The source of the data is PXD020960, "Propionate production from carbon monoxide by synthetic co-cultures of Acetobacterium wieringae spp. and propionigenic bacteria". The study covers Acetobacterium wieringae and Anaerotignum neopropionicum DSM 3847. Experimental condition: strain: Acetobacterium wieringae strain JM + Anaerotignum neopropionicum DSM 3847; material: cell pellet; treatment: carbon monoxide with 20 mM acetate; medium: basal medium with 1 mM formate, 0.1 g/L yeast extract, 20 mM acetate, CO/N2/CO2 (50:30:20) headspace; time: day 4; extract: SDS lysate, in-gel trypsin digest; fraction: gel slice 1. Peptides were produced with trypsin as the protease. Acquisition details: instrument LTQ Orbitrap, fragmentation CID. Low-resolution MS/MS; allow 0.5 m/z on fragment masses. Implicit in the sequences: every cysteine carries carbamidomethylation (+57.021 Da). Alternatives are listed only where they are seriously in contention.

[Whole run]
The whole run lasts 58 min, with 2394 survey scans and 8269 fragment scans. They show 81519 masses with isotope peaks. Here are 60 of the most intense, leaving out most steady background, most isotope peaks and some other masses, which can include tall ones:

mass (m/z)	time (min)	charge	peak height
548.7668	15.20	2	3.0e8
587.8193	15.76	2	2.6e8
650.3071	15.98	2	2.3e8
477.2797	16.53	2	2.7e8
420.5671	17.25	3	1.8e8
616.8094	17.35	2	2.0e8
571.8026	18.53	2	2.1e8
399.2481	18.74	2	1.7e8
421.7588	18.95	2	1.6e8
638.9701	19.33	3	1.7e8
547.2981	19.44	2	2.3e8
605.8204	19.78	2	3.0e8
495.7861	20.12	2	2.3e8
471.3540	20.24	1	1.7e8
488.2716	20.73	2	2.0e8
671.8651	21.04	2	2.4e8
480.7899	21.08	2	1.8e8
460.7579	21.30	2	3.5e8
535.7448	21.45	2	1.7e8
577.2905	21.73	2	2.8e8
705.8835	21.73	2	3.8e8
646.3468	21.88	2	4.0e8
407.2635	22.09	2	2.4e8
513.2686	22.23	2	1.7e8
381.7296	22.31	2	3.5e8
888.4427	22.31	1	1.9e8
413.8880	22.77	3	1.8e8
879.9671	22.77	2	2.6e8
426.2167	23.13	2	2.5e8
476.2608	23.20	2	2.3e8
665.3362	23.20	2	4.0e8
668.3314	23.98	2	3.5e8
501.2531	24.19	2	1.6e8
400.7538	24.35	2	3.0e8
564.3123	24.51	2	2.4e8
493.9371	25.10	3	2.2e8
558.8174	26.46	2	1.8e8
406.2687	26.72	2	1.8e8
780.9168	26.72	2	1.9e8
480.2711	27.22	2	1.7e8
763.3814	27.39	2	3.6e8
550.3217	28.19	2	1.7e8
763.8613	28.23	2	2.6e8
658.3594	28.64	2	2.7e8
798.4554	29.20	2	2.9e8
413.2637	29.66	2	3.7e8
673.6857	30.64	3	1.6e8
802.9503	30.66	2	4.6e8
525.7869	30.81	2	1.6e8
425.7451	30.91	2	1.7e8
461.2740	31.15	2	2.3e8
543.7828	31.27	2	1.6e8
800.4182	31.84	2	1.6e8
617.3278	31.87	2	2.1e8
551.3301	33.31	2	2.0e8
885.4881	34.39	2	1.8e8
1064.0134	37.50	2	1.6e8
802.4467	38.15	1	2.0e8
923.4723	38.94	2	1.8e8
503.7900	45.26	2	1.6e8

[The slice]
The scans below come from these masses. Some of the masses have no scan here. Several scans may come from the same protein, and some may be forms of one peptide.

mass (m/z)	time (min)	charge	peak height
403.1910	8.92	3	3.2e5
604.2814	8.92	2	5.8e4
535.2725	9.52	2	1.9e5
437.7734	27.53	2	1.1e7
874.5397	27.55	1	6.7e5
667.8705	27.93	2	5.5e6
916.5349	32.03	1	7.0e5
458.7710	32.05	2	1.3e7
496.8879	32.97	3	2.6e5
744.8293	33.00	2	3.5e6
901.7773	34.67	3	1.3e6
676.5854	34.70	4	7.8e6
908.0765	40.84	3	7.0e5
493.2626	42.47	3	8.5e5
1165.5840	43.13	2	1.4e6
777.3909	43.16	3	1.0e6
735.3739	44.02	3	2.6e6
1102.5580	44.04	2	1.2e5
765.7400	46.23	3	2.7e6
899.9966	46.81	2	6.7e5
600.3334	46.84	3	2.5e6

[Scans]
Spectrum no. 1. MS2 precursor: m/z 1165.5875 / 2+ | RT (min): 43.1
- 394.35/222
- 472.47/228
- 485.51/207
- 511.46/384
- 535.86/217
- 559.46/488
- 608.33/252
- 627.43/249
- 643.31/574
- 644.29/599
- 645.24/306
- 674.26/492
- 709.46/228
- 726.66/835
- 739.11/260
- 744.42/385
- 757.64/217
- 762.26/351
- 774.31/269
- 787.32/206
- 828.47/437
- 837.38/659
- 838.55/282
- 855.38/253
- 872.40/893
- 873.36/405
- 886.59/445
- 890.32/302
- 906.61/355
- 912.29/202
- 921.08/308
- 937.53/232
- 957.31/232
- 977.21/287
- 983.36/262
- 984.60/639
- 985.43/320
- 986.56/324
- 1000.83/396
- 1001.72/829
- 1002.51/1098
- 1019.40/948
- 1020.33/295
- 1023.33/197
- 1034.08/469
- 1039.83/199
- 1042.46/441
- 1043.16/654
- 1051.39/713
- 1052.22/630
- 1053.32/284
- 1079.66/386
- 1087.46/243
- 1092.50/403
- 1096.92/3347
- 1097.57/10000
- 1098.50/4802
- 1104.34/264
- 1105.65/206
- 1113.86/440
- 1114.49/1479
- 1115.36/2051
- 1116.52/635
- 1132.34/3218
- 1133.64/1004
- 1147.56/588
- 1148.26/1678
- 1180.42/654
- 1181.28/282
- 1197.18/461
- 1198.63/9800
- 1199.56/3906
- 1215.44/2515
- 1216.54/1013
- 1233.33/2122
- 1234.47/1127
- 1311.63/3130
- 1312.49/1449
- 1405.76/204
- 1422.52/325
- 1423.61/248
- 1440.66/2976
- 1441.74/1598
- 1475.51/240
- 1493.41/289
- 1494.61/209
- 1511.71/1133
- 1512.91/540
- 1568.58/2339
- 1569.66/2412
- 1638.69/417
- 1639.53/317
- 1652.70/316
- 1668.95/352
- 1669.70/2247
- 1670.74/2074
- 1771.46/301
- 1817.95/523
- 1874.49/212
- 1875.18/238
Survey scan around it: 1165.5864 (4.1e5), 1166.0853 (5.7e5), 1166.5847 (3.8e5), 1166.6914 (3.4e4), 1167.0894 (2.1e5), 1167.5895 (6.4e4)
Peaks accounted for:
y9: 1097.57
y10: 1198.63
y9 13C: 1098.50
y10 13C: 1199.56
b12: 1132.34
y11: 1311.63
y12: 1440.66
b13-H2O: 1215.44
y14 13C: 1569.66
y14: 1568.58
y15: 1669.70
b13: 1233.33
y15 13C: 1670.74
b12-NH3: 1115.36
y12 13C: 1441.74
b12-H2O: 1114.49
y13: 1511.71
b13 13C: 1234.47
b11-NH3: 1002.51
b11: 1019.40
b10-H2O: 872.40
y7: 837.38
b12-NH3 13C: 1116.52
b7-NH3: 644.29
b7-H2O: 643.31
y13 13C: 1512.91
y6: 674.26
y5: 559.46
b16-H2O: 1638.69
b8: 762.26
y15-NH3: 1652.70
b7-NH3 13C: 645.24
b10: 890.32
b11 13C: 1020.33
y7 13C: 838.55
y8-NH3: 983.36
b15-H2O: 1475.51
y17^2: 937.53
Best match: LDGGNGFTGAEITPYYDSLLVK
Confidence in the match: 0.99
Alternative assignments: none
From: Pyruvate carboxylase (FXB42_08135, A0A5D0WNG0)

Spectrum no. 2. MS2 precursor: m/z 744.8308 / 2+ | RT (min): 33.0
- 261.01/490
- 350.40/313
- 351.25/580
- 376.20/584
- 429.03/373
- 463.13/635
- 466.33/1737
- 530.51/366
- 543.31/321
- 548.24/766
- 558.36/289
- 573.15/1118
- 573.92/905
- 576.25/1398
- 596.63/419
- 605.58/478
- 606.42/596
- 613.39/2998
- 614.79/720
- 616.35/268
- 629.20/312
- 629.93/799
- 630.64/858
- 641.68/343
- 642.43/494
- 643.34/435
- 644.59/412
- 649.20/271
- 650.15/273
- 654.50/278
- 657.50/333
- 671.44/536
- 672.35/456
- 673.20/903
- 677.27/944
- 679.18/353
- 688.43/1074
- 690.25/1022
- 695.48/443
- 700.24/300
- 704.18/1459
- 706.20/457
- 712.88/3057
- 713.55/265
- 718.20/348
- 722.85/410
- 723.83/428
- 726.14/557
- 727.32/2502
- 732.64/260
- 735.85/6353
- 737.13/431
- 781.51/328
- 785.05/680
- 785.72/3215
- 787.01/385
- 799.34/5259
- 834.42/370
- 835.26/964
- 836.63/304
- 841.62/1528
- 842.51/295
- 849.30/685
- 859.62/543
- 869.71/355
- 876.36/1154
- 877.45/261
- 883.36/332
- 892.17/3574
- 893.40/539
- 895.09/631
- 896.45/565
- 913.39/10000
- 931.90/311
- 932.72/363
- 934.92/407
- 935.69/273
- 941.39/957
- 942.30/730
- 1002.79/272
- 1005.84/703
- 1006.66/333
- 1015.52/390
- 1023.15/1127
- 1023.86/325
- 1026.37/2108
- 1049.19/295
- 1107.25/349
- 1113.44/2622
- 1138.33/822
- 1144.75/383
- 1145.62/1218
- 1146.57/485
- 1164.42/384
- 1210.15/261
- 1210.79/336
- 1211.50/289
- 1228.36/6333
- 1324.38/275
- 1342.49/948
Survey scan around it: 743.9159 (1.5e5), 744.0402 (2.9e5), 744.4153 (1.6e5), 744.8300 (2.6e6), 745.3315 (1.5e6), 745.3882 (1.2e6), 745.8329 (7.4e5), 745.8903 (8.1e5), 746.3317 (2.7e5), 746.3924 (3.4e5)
Peaks accounted for:
y7: 913.39
precursor-H2O^2: 735.85
y10: 1228.36
y6: 799.34
y5: 613.39
y9: 1113.44
y8: 1026.37
y4: 466.33
b5: 576.25
b7: 876.36
y11^2: 688.43
b6: 690.25
b11: 1342.49
b6-NH3: 673.20
b9: 1138.33
b4: 463.13
b3: 376.20
y3: 351.25
b2: 261.01
y10-NH3: 1211.50
b5-H2O: 558.36
b7 13C: 877.45
Best match: IFDSLNWM(ox)DGM(ox)K
Confidence in the match: 0.99
Alternative assignments: none
From: Pyruvate carboxylase (FXB42_08135, A0A5D0WNG0)

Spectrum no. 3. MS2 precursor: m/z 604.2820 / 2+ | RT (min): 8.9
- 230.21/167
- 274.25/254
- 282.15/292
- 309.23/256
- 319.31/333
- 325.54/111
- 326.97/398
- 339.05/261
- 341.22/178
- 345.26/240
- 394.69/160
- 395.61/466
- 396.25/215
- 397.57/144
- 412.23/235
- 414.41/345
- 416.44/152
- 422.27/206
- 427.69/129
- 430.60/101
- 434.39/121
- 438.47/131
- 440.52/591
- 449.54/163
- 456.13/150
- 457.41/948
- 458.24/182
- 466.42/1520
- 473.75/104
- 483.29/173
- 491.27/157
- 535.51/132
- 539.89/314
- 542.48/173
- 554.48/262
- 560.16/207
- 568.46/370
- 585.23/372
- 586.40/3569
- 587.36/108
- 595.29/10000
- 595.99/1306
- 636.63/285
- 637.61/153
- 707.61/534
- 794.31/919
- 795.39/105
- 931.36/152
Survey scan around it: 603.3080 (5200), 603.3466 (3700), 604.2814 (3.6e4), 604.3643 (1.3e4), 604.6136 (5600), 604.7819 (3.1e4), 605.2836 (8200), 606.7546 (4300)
Peaks accounted for:
precursor-H2O^2: 595.29
y9^2: 466.42
y9-H2O^2: 457.41
y8: 794.31
y7: 707.61
b3: 414.41
y3: 319.31
y10^2: 539.89
y6: 636.63
b5-H2O: 554.48
b3-H2O: 396.25
y6 13C: 637.61
y8 13C: 795.39
Best match: EFHSATSEATK
Confidence in the match: 0.99
Alternative assignments: none
From: Pyruvate carboxylase (FXB42_08135, A0A5D0WNG0)

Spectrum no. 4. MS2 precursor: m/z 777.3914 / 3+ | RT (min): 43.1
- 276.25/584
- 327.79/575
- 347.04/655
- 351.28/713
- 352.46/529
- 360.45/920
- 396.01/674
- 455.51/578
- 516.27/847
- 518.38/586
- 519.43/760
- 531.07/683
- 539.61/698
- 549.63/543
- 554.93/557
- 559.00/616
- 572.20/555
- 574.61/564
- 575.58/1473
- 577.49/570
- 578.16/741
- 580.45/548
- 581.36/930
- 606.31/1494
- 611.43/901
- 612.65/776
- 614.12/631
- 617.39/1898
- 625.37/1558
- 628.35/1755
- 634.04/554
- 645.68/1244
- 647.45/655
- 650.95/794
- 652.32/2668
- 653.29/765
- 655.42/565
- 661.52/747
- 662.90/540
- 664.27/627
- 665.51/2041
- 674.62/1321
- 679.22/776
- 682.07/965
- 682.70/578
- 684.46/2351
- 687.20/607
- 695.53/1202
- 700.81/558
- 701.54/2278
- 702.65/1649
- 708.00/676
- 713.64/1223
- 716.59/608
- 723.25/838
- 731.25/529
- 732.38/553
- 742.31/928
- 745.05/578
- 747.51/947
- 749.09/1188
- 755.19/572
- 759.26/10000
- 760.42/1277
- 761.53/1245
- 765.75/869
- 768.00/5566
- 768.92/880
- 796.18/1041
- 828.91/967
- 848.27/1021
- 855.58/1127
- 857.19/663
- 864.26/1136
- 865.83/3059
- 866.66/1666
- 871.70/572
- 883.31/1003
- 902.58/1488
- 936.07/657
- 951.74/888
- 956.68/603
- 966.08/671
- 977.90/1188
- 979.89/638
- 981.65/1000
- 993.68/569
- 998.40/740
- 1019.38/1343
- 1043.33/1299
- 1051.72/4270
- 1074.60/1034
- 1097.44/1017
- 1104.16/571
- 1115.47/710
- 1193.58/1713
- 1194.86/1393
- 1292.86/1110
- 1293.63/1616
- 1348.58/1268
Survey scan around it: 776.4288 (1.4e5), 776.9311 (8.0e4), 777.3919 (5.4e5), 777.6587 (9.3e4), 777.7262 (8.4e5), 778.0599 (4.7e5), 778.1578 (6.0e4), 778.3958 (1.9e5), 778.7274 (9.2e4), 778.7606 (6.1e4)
Same neutral mass as scan 1, at another charge and at about the same time. Shared peaks include that scan's b11, y6 and y9.
Peaks accounted for:
y20^2: 1051.72
b13^2: 617.39
b11: 1019.38
y6: 674.62
y9: 1097.44
b16^2: 828.91
b15^2 or y13-H2O^2: 747.51
Best match: LDGGNGFTGAEITPYYDSLLVK
Confidence in the match: 0.90
Alternative assignments: none
From: Pyruvate carboxylase (FXB42_08135, A0A5D0WNG0)

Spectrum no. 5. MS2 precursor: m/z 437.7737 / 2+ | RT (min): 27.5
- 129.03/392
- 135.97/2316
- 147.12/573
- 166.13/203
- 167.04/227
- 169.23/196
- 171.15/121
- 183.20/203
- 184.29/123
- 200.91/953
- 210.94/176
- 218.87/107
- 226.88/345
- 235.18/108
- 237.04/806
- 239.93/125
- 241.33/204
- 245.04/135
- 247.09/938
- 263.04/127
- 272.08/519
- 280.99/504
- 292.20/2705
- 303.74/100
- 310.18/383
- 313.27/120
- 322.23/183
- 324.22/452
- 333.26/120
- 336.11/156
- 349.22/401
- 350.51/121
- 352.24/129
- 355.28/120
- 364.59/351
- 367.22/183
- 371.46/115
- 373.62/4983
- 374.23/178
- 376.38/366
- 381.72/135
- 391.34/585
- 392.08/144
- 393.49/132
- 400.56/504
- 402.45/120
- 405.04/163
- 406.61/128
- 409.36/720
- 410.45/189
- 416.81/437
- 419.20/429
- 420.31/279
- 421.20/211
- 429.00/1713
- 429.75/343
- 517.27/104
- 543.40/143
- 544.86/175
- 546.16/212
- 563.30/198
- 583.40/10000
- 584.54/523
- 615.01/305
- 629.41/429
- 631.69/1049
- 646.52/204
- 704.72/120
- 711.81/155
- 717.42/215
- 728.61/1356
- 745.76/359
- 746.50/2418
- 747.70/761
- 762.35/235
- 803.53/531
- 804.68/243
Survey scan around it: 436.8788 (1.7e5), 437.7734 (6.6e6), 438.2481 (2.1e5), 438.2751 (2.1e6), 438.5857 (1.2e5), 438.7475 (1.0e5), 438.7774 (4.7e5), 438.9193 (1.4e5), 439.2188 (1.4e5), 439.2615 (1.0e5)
Peaks accounted for:
y5: 583.40
y6^2: 373.62
b3: 292.20
y6: 746.50
imm. Y: 135.97
precursor-H2O^2: 429.00
y6 13C: 747.70
y1: 147.12
y7: 803.53
y5 13C: 584.54
y7 13C: 804.68
Best match: AGYPIILK
Confidence in the match: 0.98
Alternative assignments: none
From: Pyruvate carboxylase (FXB42_08135, A0A5D0WNG0)

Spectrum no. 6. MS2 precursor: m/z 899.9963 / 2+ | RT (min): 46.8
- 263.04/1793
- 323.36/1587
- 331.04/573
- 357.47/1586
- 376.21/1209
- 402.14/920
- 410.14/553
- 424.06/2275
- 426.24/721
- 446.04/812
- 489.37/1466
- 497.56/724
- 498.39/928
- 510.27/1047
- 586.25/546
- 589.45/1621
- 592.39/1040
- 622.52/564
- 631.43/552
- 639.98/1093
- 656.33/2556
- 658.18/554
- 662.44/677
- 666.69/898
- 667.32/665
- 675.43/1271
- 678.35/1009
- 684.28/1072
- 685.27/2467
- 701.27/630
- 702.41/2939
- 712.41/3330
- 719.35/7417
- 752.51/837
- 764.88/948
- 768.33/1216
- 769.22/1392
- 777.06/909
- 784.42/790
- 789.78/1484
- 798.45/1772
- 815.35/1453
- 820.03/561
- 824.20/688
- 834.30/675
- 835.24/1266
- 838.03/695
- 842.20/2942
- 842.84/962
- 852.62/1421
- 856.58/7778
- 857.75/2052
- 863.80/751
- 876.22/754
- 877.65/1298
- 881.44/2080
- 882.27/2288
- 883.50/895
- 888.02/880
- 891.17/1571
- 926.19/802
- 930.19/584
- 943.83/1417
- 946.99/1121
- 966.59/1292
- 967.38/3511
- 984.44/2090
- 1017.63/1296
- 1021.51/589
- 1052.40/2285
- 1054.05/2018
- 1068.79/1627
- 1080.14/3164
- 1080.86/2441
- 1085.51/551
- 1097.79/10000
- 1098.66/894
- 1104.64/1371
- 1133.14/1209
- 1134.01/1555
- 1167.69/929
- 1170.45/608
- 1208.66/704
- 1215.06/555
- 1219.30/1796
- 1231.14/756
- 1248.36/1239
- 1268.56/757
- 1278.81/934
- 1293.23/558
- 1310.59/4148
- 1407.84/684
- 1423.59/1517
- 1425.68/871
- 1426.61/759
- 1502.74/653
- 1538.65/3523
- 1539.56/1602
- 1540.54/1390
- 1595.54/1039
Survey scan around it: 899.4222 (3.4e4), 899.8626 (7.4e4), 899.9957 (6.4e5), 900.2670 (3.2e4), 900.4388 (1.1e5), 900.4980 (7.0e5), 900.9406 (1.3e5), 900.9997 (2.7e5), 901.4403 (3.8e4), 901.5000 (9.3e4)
Peaks accounted for:
y10: 1097.79
y8: 856.58
y7: 719.35
y12: 1310.59
b13: 1538.65
y9-NH3: 967.38
y13^2: 712.41
b6: 702.41
b6-NH3: 685.27
y9: 984.44
y8 13C: 857.75
b2: 263.04
b7-NH3: 798.45
b13 13C: 1539.56
precursor-H2O^2: 891.17
y13: 1423.59
b4: 489.37
b7: 815.35
b3: 376.21
b11^2: 639.98
b6-H2O: 684.28
b11: 1278.81
y10 13C: 1098.66
b12: 1425.68
b12 13C: 1426.61
b12-H2O: 1407.84
y7-H2O: 701.27
y6: 622.52
b5-NH3: 586.25
Best match: DFLINVLQHPTFIGGK
Confidence in the match: 0.99
Alternative assignments: none
From: Pyruvate carboxylase (FXB42_08135, A0A5D0WNG0)

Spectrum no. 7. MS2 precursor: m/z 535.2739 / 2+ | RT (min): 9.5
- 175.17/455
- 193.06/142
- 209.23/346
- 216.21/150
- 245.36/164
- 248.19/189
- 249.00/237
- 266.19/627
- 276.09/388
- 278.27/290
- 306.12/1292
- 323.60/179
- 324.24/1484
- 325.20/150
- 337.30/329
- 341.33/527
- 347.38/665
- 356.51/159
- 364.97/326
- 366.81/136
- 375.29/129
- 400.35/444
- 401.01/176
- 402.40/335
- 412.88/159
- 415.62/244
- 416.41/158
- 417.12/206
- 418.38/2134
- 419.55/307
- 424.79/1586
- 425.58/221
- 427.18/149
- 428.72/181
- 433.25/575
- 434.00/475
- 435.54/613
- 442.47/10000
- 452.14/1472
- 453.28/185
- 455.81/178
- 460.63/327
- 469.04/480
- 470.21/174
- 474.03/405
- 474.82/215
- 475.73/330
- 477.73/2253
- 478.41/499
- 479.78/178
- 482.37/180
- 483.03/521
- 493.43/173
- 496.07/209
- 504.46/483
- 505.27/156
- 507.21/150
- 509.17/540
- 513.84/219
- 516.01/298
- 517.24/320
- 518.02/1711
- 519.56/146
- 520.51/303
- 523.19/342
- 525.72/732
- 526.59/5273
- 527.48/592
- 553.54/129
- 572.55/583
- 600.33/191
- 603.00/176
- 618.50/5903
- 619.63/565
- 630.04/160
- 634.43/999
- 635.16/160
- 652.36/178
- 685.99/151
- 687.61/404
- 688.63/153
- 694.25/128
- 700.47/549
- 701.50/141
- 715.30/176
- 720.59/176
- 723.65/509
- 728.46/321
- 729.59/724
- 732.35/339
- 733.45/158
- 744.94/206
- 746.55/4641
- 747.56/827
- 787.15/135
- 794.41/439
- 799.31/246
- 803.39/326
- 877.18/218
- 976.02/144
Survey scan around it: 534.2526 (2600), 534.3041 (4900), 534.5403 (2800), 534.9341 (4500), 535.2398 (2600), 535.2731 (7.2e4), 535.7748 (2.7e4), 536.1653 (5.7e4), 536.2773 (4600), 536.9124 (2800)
Peaks accounted for:
y8^2: 442.47
y6: 618.50
precursor-H2O^2: 526.59
y7: 746.55
y9^2: 477.73
y4: 418.38
b3: 324.24
b4: 452.14
b3-H2O: 306.12
b6-H2O: 634.43
y7 13C: 747.56
y7-NH3: 729.59
y3: 347.38
y6 13C: 619.63
y1: 175.17
y4-H2O: 400.35
b8: 794.41
y7-H2O: 728.46
y4 13C: 419.55
b4 13C: 453.28
Best match: DAHQSIAATR
Confidence in the match: 0.99
Alternative assignments: none
From: Pyruvate carboxylase (FXB42_08135, A0A5D0WNG0)

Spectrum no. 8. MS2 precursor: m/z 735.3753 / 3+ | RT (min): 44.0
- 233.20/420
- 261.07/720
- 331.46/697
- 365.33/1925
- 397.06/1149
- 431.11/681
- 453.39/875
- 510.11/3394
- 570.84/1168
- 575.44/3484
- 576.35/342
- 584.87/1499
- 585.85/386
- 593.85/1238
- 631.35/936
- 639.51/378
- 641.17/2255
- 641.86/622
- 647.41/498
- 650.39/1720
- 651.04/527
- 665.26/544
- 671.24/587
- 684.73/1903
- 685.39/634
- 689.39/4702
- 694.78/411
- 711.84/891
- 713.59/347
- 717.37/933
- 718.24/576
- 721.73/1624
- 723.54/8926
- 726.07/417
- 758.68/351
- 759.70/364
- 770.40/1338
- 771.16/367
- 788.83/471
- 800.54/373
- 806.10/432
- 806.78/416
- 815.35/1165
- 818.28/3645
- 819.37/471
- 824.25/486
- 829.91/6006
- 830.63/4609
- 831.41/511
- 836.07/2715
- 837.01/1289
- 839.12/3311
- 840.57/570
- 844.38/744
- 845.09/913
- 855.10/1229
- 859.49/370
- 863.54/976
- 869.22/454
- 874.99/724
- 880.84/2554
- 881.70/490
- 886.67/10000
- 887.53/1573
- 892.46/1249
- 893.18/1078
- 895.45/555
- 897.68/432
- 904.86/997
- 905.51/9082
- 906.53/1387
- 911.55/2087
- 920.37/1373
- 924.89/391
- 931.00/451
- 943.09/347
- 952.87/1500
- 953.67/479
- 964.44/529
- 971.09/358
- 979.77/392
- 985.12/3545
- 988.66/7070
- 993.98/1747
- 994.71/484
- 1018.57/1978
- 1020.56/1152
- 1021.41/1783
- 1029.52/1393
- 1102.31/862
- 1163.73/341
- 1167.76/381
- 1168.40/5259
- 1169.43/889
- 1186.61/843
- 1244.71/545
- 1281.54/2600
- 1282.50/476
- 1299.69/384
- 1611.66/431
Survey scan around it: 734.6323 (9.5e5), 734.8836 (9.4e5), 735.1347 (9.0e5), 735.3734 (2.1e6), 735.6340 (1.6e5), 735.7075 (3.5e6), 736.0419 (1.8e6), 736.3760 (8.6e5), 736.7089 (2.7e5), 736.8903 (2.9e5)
Peaks accounted for:
y16-H2O^2: 886.67
y8: 905.51
y18^2: 988.66
y15-H2O^2: 829.91
y6: 689.39
y7: 818.28
b18-H2O^2: 985.12
y5: 575.44
y9^2: 510.11
y15^2: 839.12
b17-H2O^2: 911.55
y9: 1018.57
y3: 365.33
b18^2: 993.98
b12^2: 650.39
y13^2: 721.73
b11-H2O^2: 584.87
y8 13C: 906.53
b17^2: 920.37
y14^2: 770.40
b11^2: 593.85
b16-H2O^2: 855.10
b15^2: 815.35
b19-H2O^2: 1020.56
y8^2: 453.39
b11: 1186.61
y16^2: 895.45
b6: 665.26
b9-H2O: 964.44
b6-H2O: 647.41
y17^2: 931.00
b12: 1299.69
y7-H2O: 800.54
y5 13C: 576.35
Best match: EVDAIHPGYGFLSENPLFAK
Confidence in the match: 0.99
Alternative assignments: none
From: Pyruvate carboxylase (FXB42_08135, A0A5D0WNG0)

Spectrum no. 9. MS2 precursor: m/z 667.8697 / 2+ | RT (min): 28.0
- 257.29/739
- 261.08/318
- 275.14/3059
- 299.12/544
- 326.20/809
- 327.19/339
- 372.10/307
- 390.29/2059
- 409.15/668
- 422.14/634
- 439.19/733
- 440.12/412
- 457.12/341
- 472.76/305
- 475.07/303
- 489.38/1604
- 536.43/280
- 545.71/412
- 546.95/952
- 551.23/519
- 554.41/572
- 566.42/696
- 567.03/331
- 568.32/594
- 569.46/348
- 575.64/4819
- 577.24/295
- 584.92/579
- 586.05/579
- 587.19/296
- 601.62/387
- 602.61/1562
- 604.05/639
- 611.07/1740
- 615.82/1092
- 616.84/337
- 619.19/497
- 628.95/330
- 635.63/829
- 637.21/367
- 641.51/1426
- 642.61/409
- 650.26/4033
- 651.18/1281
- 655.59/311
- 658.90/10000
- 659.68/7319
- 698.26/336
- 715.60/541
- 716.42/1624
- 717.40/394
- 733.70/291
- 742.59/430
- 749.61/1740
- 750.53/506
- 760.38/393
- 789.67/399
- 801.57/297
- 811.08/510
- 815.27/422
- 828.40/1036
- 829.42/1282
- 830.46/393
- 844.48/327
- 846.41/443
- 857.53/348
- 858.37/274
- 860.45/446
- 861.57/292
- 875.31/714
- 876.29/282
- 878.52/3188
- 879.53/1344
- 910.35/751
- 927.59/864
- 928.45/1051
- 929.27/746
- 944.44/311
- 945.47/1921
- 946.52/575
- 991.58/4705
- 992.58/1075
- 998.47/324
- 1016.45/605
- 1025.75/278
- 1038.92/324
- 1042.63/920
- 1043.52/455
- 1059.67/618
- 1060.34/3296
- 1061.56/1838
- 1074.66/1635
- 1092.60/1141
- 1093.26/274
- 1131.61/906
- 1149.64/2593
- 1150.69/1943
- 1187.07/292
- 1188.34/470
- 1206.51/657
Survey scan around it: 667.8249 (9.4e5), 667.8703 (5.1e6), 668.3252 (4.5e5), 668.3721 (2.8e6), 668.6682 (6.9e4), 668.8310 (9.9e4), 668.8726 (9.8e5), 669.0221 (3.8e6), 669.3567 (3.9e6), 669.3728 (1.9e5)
Peaks accounted for:
precursor-H2O^2: 658.90
y10^2: 575.64
y8: 991.58
b10: 1060.34
y7: 878.52
y2: 275.14
y10: 1149.64
y3: 390.29
y10 13C: 1150.69
b9: 945.47
y11^2: 611.07
y6: 749.61
y9-H2O: 1074.66
b7-NH3: 716.42
y4: 489.38
y7 13C: 879.53
b8-NH3: 829.42
y9: 1092.60
y8 13C: 992.58
b9-NH3: 928.45
b8-H2O: 828.40
y9^2: 546.95
b10-H2O: 1042.63
y10-H2O: 1131.61
b9-H2O: 927.59
b4-H2O: 326.20
b9-NH3 13C: 929.27
y2-H2O: 257.29
b5-H2O: 439.19
b6-H2O: 568.32
b9 13C: 946.52
y6 13C: 750.53
y7-H2O: 860.45
b8: 846.41
b7-NH3 13C: 717.40
b8-NH3 13C: 830.46
b5: 457.12
Best match: NAGTIEFLVDKK
Confidence in the match: 0.99
Alternative assignments: none
From: Pyruvate carboxylase (FXB42_08135, A0A5D0WNG0)

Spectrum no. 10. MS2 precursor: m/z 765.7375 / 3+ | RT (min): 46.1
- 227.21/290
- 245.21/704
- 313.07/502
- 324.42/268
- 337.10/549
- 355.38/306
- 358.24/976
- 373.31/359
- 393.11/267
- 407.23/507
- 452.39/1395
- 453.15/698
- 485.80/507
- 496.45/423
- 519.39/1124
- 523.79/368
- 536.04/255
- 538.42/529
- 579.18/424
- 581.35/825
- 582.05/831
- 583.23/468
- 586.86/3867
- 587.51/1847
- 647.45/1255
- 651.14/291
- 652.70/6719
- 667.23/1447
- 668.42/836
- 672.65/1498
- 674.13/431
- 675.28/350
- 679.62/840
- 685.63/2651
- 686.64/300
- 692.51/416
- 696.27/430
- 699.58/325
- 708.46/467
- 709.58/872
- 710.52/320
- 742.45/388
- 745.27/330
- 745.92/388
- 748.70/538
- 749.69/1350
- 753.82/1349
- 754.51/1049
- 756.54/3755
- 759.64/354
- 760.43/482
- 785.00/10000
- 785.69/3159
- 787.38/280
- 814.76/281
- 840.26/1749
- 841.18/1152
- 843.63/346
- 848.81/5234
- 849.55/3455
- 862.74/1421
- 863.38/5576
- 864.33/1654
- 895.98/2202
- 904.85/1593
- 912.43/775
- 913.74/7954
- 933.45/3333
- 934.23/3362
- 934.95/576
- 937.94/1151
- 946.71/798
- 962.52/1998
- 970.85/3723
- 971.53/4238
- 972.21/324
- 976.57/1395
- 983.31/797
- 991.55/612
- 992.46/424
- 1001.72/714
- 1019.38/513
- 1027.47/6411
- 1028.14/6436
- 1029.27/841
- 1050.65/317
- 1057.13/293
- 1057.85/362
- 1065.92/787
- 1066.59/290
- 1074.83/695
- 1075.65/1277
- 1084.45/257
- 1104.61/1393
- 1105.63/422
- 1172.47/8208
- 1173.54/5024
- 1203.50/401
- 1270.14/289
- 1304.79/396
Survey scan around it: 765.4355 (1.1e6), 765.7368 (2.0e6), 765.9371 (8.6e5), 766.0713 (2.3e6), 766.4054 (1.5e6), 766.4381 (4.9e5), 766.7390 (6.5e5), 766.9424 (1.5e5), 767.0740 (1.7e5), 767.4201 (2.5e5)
Peaks accounted for:
y14^2: 785.00
y16^2: 913.74
y18^2: 1027.47
b8-H2O: 863.38
y15^2: 848.81
y13^2: 756.54
y17^2: 970.85
y18^3: 685.63
y9^2: 587.51
b8-H2O 13C: 864.33
y11^2: 672.65
b4-H2O: 452.39
b11-H2O: 1104.61
y5: 647.45
y4: 519.39
b5-H2O: 581.35
y6: 760.43
b11-H2O 13C: 1105.63
y6-H2O: 742.45
b3: 355.38
Best match: QILDEQGPAGLVQWIKDQEK
Confidence in the match: 0.99
Alternative assignments: none
From: Pyruvate carboxylase (FXB42_08135, A0A5D0WNG0)

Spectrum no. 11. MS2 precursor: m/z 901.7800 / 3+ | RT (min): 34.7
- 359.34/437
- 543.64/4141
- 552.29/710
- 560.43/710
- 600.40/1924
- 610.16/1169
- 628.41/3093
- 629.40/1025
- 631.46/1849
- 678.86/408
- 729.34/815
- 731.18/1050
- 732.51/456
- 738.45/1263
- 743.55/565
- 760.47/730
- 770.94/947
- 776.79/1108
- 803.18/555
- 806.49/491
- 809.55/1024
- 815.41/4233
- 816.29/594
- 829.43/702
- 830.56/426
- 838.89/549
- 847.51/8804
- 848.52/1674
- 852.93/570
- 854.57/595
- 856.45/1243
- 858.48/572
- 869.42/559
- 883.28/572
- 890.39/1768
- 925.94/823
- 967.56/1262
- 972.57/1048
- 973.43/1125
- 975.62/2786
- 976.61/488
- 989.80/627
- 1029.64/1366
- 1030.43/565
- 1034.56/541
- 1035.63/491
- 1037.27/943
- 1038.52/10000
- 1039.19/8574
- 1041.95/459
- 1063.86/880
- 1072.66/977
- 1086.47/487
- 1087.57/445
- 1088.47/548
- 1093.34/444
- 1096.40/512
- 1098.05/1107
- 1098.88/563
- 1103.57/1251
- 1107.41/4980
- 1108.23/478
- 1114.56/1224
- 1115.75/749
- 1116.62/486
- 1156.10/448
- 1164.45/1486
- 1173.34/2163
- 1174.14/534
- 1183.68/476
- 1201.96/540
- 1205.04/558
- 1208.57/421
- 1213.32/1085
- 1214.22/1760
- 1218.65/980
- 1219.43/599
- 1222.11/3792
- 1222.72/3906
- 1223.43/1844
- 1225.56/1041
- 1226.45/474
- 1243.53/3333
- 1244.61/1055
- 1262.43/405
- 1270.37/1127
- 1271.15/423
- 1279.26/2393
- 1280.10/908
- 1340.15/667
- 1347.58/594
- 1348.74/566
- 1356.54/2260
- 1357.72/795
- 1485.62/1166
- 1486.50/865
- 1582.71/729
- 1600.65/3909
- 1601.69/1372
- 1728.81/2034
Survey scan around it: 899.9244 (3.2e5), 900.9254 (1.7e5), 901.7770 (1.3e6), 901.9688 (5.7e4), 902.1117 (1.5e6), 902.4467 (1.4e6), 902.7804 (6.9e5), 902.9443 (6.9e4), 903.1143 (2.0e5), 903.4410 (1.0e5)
Peaks accounted for:
y18^2: 1038.52
y8: 847.51
y19^2: 1107.41
y21^3 or b21^3: 815.41
b13: 1600.65
y21^2: 1222.11
b10: 1243.53
b5: 628.41
y9: 975.62
b11: 1356.54
b20^2: 1173.34
b14: 1728.81
a5: 600.40
y6: 631.46
y8 13C: 848.52
b13 13C: 1601.69
y18-H2O^2: 1029.64
y19^3 or b19-H2O^3: 738.45
b8: 967.56
y10: 1103.57
b9: 1114.56
y11^2 or b5-H2O: 610.16
b12: 1485.62
b22-H2O^2 or y22-NH3^2: 1270.37
y19-H2O^2: 1098.05
b10 13C: 1244.61
y13^2: 731.18
b16^2: 972.57
b10-H2O: 1225.56
b5 13C: 629.40
y11: 1218.65
b18^2: 1072.66
b17^2: 1037.27
b12 13C: 1486.50
y16^2: 925.94
b11 13C: 1357.72
b9 13C: 1115.75
y7: 760.47
b13-H2O: 1582.71
y5: 560.43
y8-H2O: 829.43
b7: 854.57
y12: 1347.58
y12 13C: 1348.74
y9 13C: 976.61
b10-H2O 13C: 1226.45
y3: 359.34
b11^2: 678.86
Best match: FIDDHPELFEIEDQKSEASNVLK
Confidence in the match: 0.99
Alternative assignments: none
From: Pyruvate carboxylase (FXB42_08135, A0A5D0WNG0)

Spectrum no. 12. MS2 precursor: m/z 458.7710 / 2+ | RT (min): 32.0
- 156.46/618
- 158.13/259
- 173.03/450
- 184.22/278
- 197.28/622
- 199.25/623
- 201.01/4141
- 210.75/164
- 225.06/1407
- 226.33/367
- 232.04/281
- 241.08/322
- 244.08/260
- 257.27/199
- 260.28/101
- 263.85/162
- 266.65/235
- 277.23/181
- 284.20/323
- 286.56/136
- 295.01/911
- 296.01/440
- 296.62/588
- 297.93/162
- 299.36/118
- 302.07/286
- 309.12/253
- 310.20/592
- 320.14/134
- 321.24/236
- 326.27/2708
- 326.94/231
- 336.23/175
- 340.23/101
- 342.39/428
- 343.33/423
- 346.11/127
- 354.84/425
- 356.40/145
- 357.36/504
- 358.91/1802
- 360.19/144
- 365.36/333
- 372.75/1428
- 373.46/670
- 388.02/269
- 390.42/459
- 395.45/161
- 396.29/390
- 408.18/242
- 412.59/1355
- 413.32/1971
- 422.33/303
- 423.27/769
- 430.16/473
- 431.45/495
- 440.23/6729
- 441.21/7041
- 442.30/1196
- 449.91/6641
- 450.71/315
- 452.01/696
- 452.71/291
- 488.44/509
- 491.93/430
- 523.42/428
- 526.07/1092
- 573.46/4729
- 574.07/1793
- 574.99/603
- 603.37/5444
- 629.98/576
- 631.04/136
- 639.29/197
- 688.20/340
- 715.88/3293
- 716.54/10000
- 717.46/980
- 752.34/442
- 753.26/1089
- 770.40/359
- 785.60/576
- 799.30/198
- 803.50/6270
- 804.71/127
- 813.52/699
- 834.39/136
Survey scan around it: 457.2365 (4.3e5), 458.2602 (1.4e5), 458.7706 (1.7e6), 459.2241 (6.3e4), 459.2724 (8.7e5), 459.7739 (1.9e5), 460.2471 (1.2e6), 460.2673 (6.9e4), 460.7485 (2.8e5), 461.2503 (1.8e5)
Peaks accounted for:
y6: 716.54
precursor-H2O^2: 449.91
y7: 803.50
y5: 603.37
b2: 201.01
y6^2: 358.91
y6 13C: 717.46
y4: 488.44
b7: 770.40
Best match: ISIDEVLK
Confidence in the match: 0.95
Alternative assignments: none
From: Pyruvate carboxylase (FXB42_08135, A0A5D0WNG0)

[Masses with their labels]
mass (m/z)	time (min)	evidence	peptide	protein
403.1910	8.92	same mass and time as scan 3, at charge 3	EFHSATSEATK	Pyruvate carboxylase (A0A5D0WNG0)
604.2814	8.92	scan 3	EFHSATSEATK	Pyruvate carboxylase (A0A5D0WNG0)
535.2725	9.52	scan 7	DAHQSIAATR	Pyruvate carboxylase (A0A5D0WNG0)
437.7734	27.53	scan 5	AGYPIILK	Pyruvate carboxylase (A0A5D0WNG0)
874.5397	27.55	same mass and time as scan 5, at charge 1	AGYPIILK	Pyruvate carboxylase (A0A5D0WNG0)
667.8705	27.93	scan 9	NAGTIEFLVDKK	Pyruvate carboxylase (A0A5D0WNG0)
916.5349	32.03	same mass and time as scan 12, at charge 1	ISIDEVLK	Pyruvate carboxylase (A0A5D0WNG0)
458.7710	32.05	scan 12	ISIDEVLK	Pyruvate carboxylase (A0A5D0WNG0)
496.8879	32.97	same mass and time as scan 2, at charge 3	IFDSLNWM(ox)DGM(ox)K	Pyruvate carboxylase (A0A5D0WNG0)
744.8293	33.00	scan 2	IFDSLNWM(ox)DGM(ox)K	Pyruvate carboxylase (A0A5D0WNG0)
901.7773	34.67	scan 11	FIDDHPELFEIEDQKSEASNVLK	Pyruvate carboxylase (A0A5D0WNG0)
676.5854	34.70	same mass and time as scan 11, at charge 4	FIDDHPELFEIEDQKSEASNVLK	Pyruvate carboxylase (A0A5D0WNG0)
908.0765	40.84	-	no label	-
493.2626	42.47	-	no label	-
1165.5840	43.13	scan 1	LDGGNGFTGAEITPYYDSLLVK	Pyruvate carboxylase (A0A5D0WNG0)
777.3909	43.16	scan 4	LDGGNGFTGAEITPYYDSLLVK	Pyruvate carboxylase (A0A5D0WNG0)
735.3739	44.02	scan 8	EVDAIHPGYGFLSENPLFAK	Pyruvate carboxylase (A0A5D0WNG0)
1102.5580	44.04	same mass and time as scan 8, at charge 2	EVDAIHPGYGFLSENPLFAK	Pyruvate carboxylase (A0A5D0WNG0)
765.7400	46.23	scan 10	QILDEQGPAGLVQWIKDQEK	Pyruvate carboxylase (A0A5D0WNG0)
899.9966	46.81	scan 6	DFLINVLQHPTFIGGK	Pyruvate carboxylase (A0A5D0WNG0)
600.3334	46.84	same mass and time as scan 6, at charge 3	DFLINVLQHPTFIGGK	Pyruvate carboxylase (A0A5D0WNG0)

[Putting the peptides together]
- Scans 1, 2, 3, 4, 5, 6, 7, 8, 9, 10, 11 and 12: 11 peptides of Pyruvate carboxylase (FXB42_08135, A0A5D0WNG0). These scans cover residues 89-108, 166-173, 195-205, 285-296, 389-410, 442-457, 462-484, 520-539, 549-558 and 653-672 of its 1154 residues.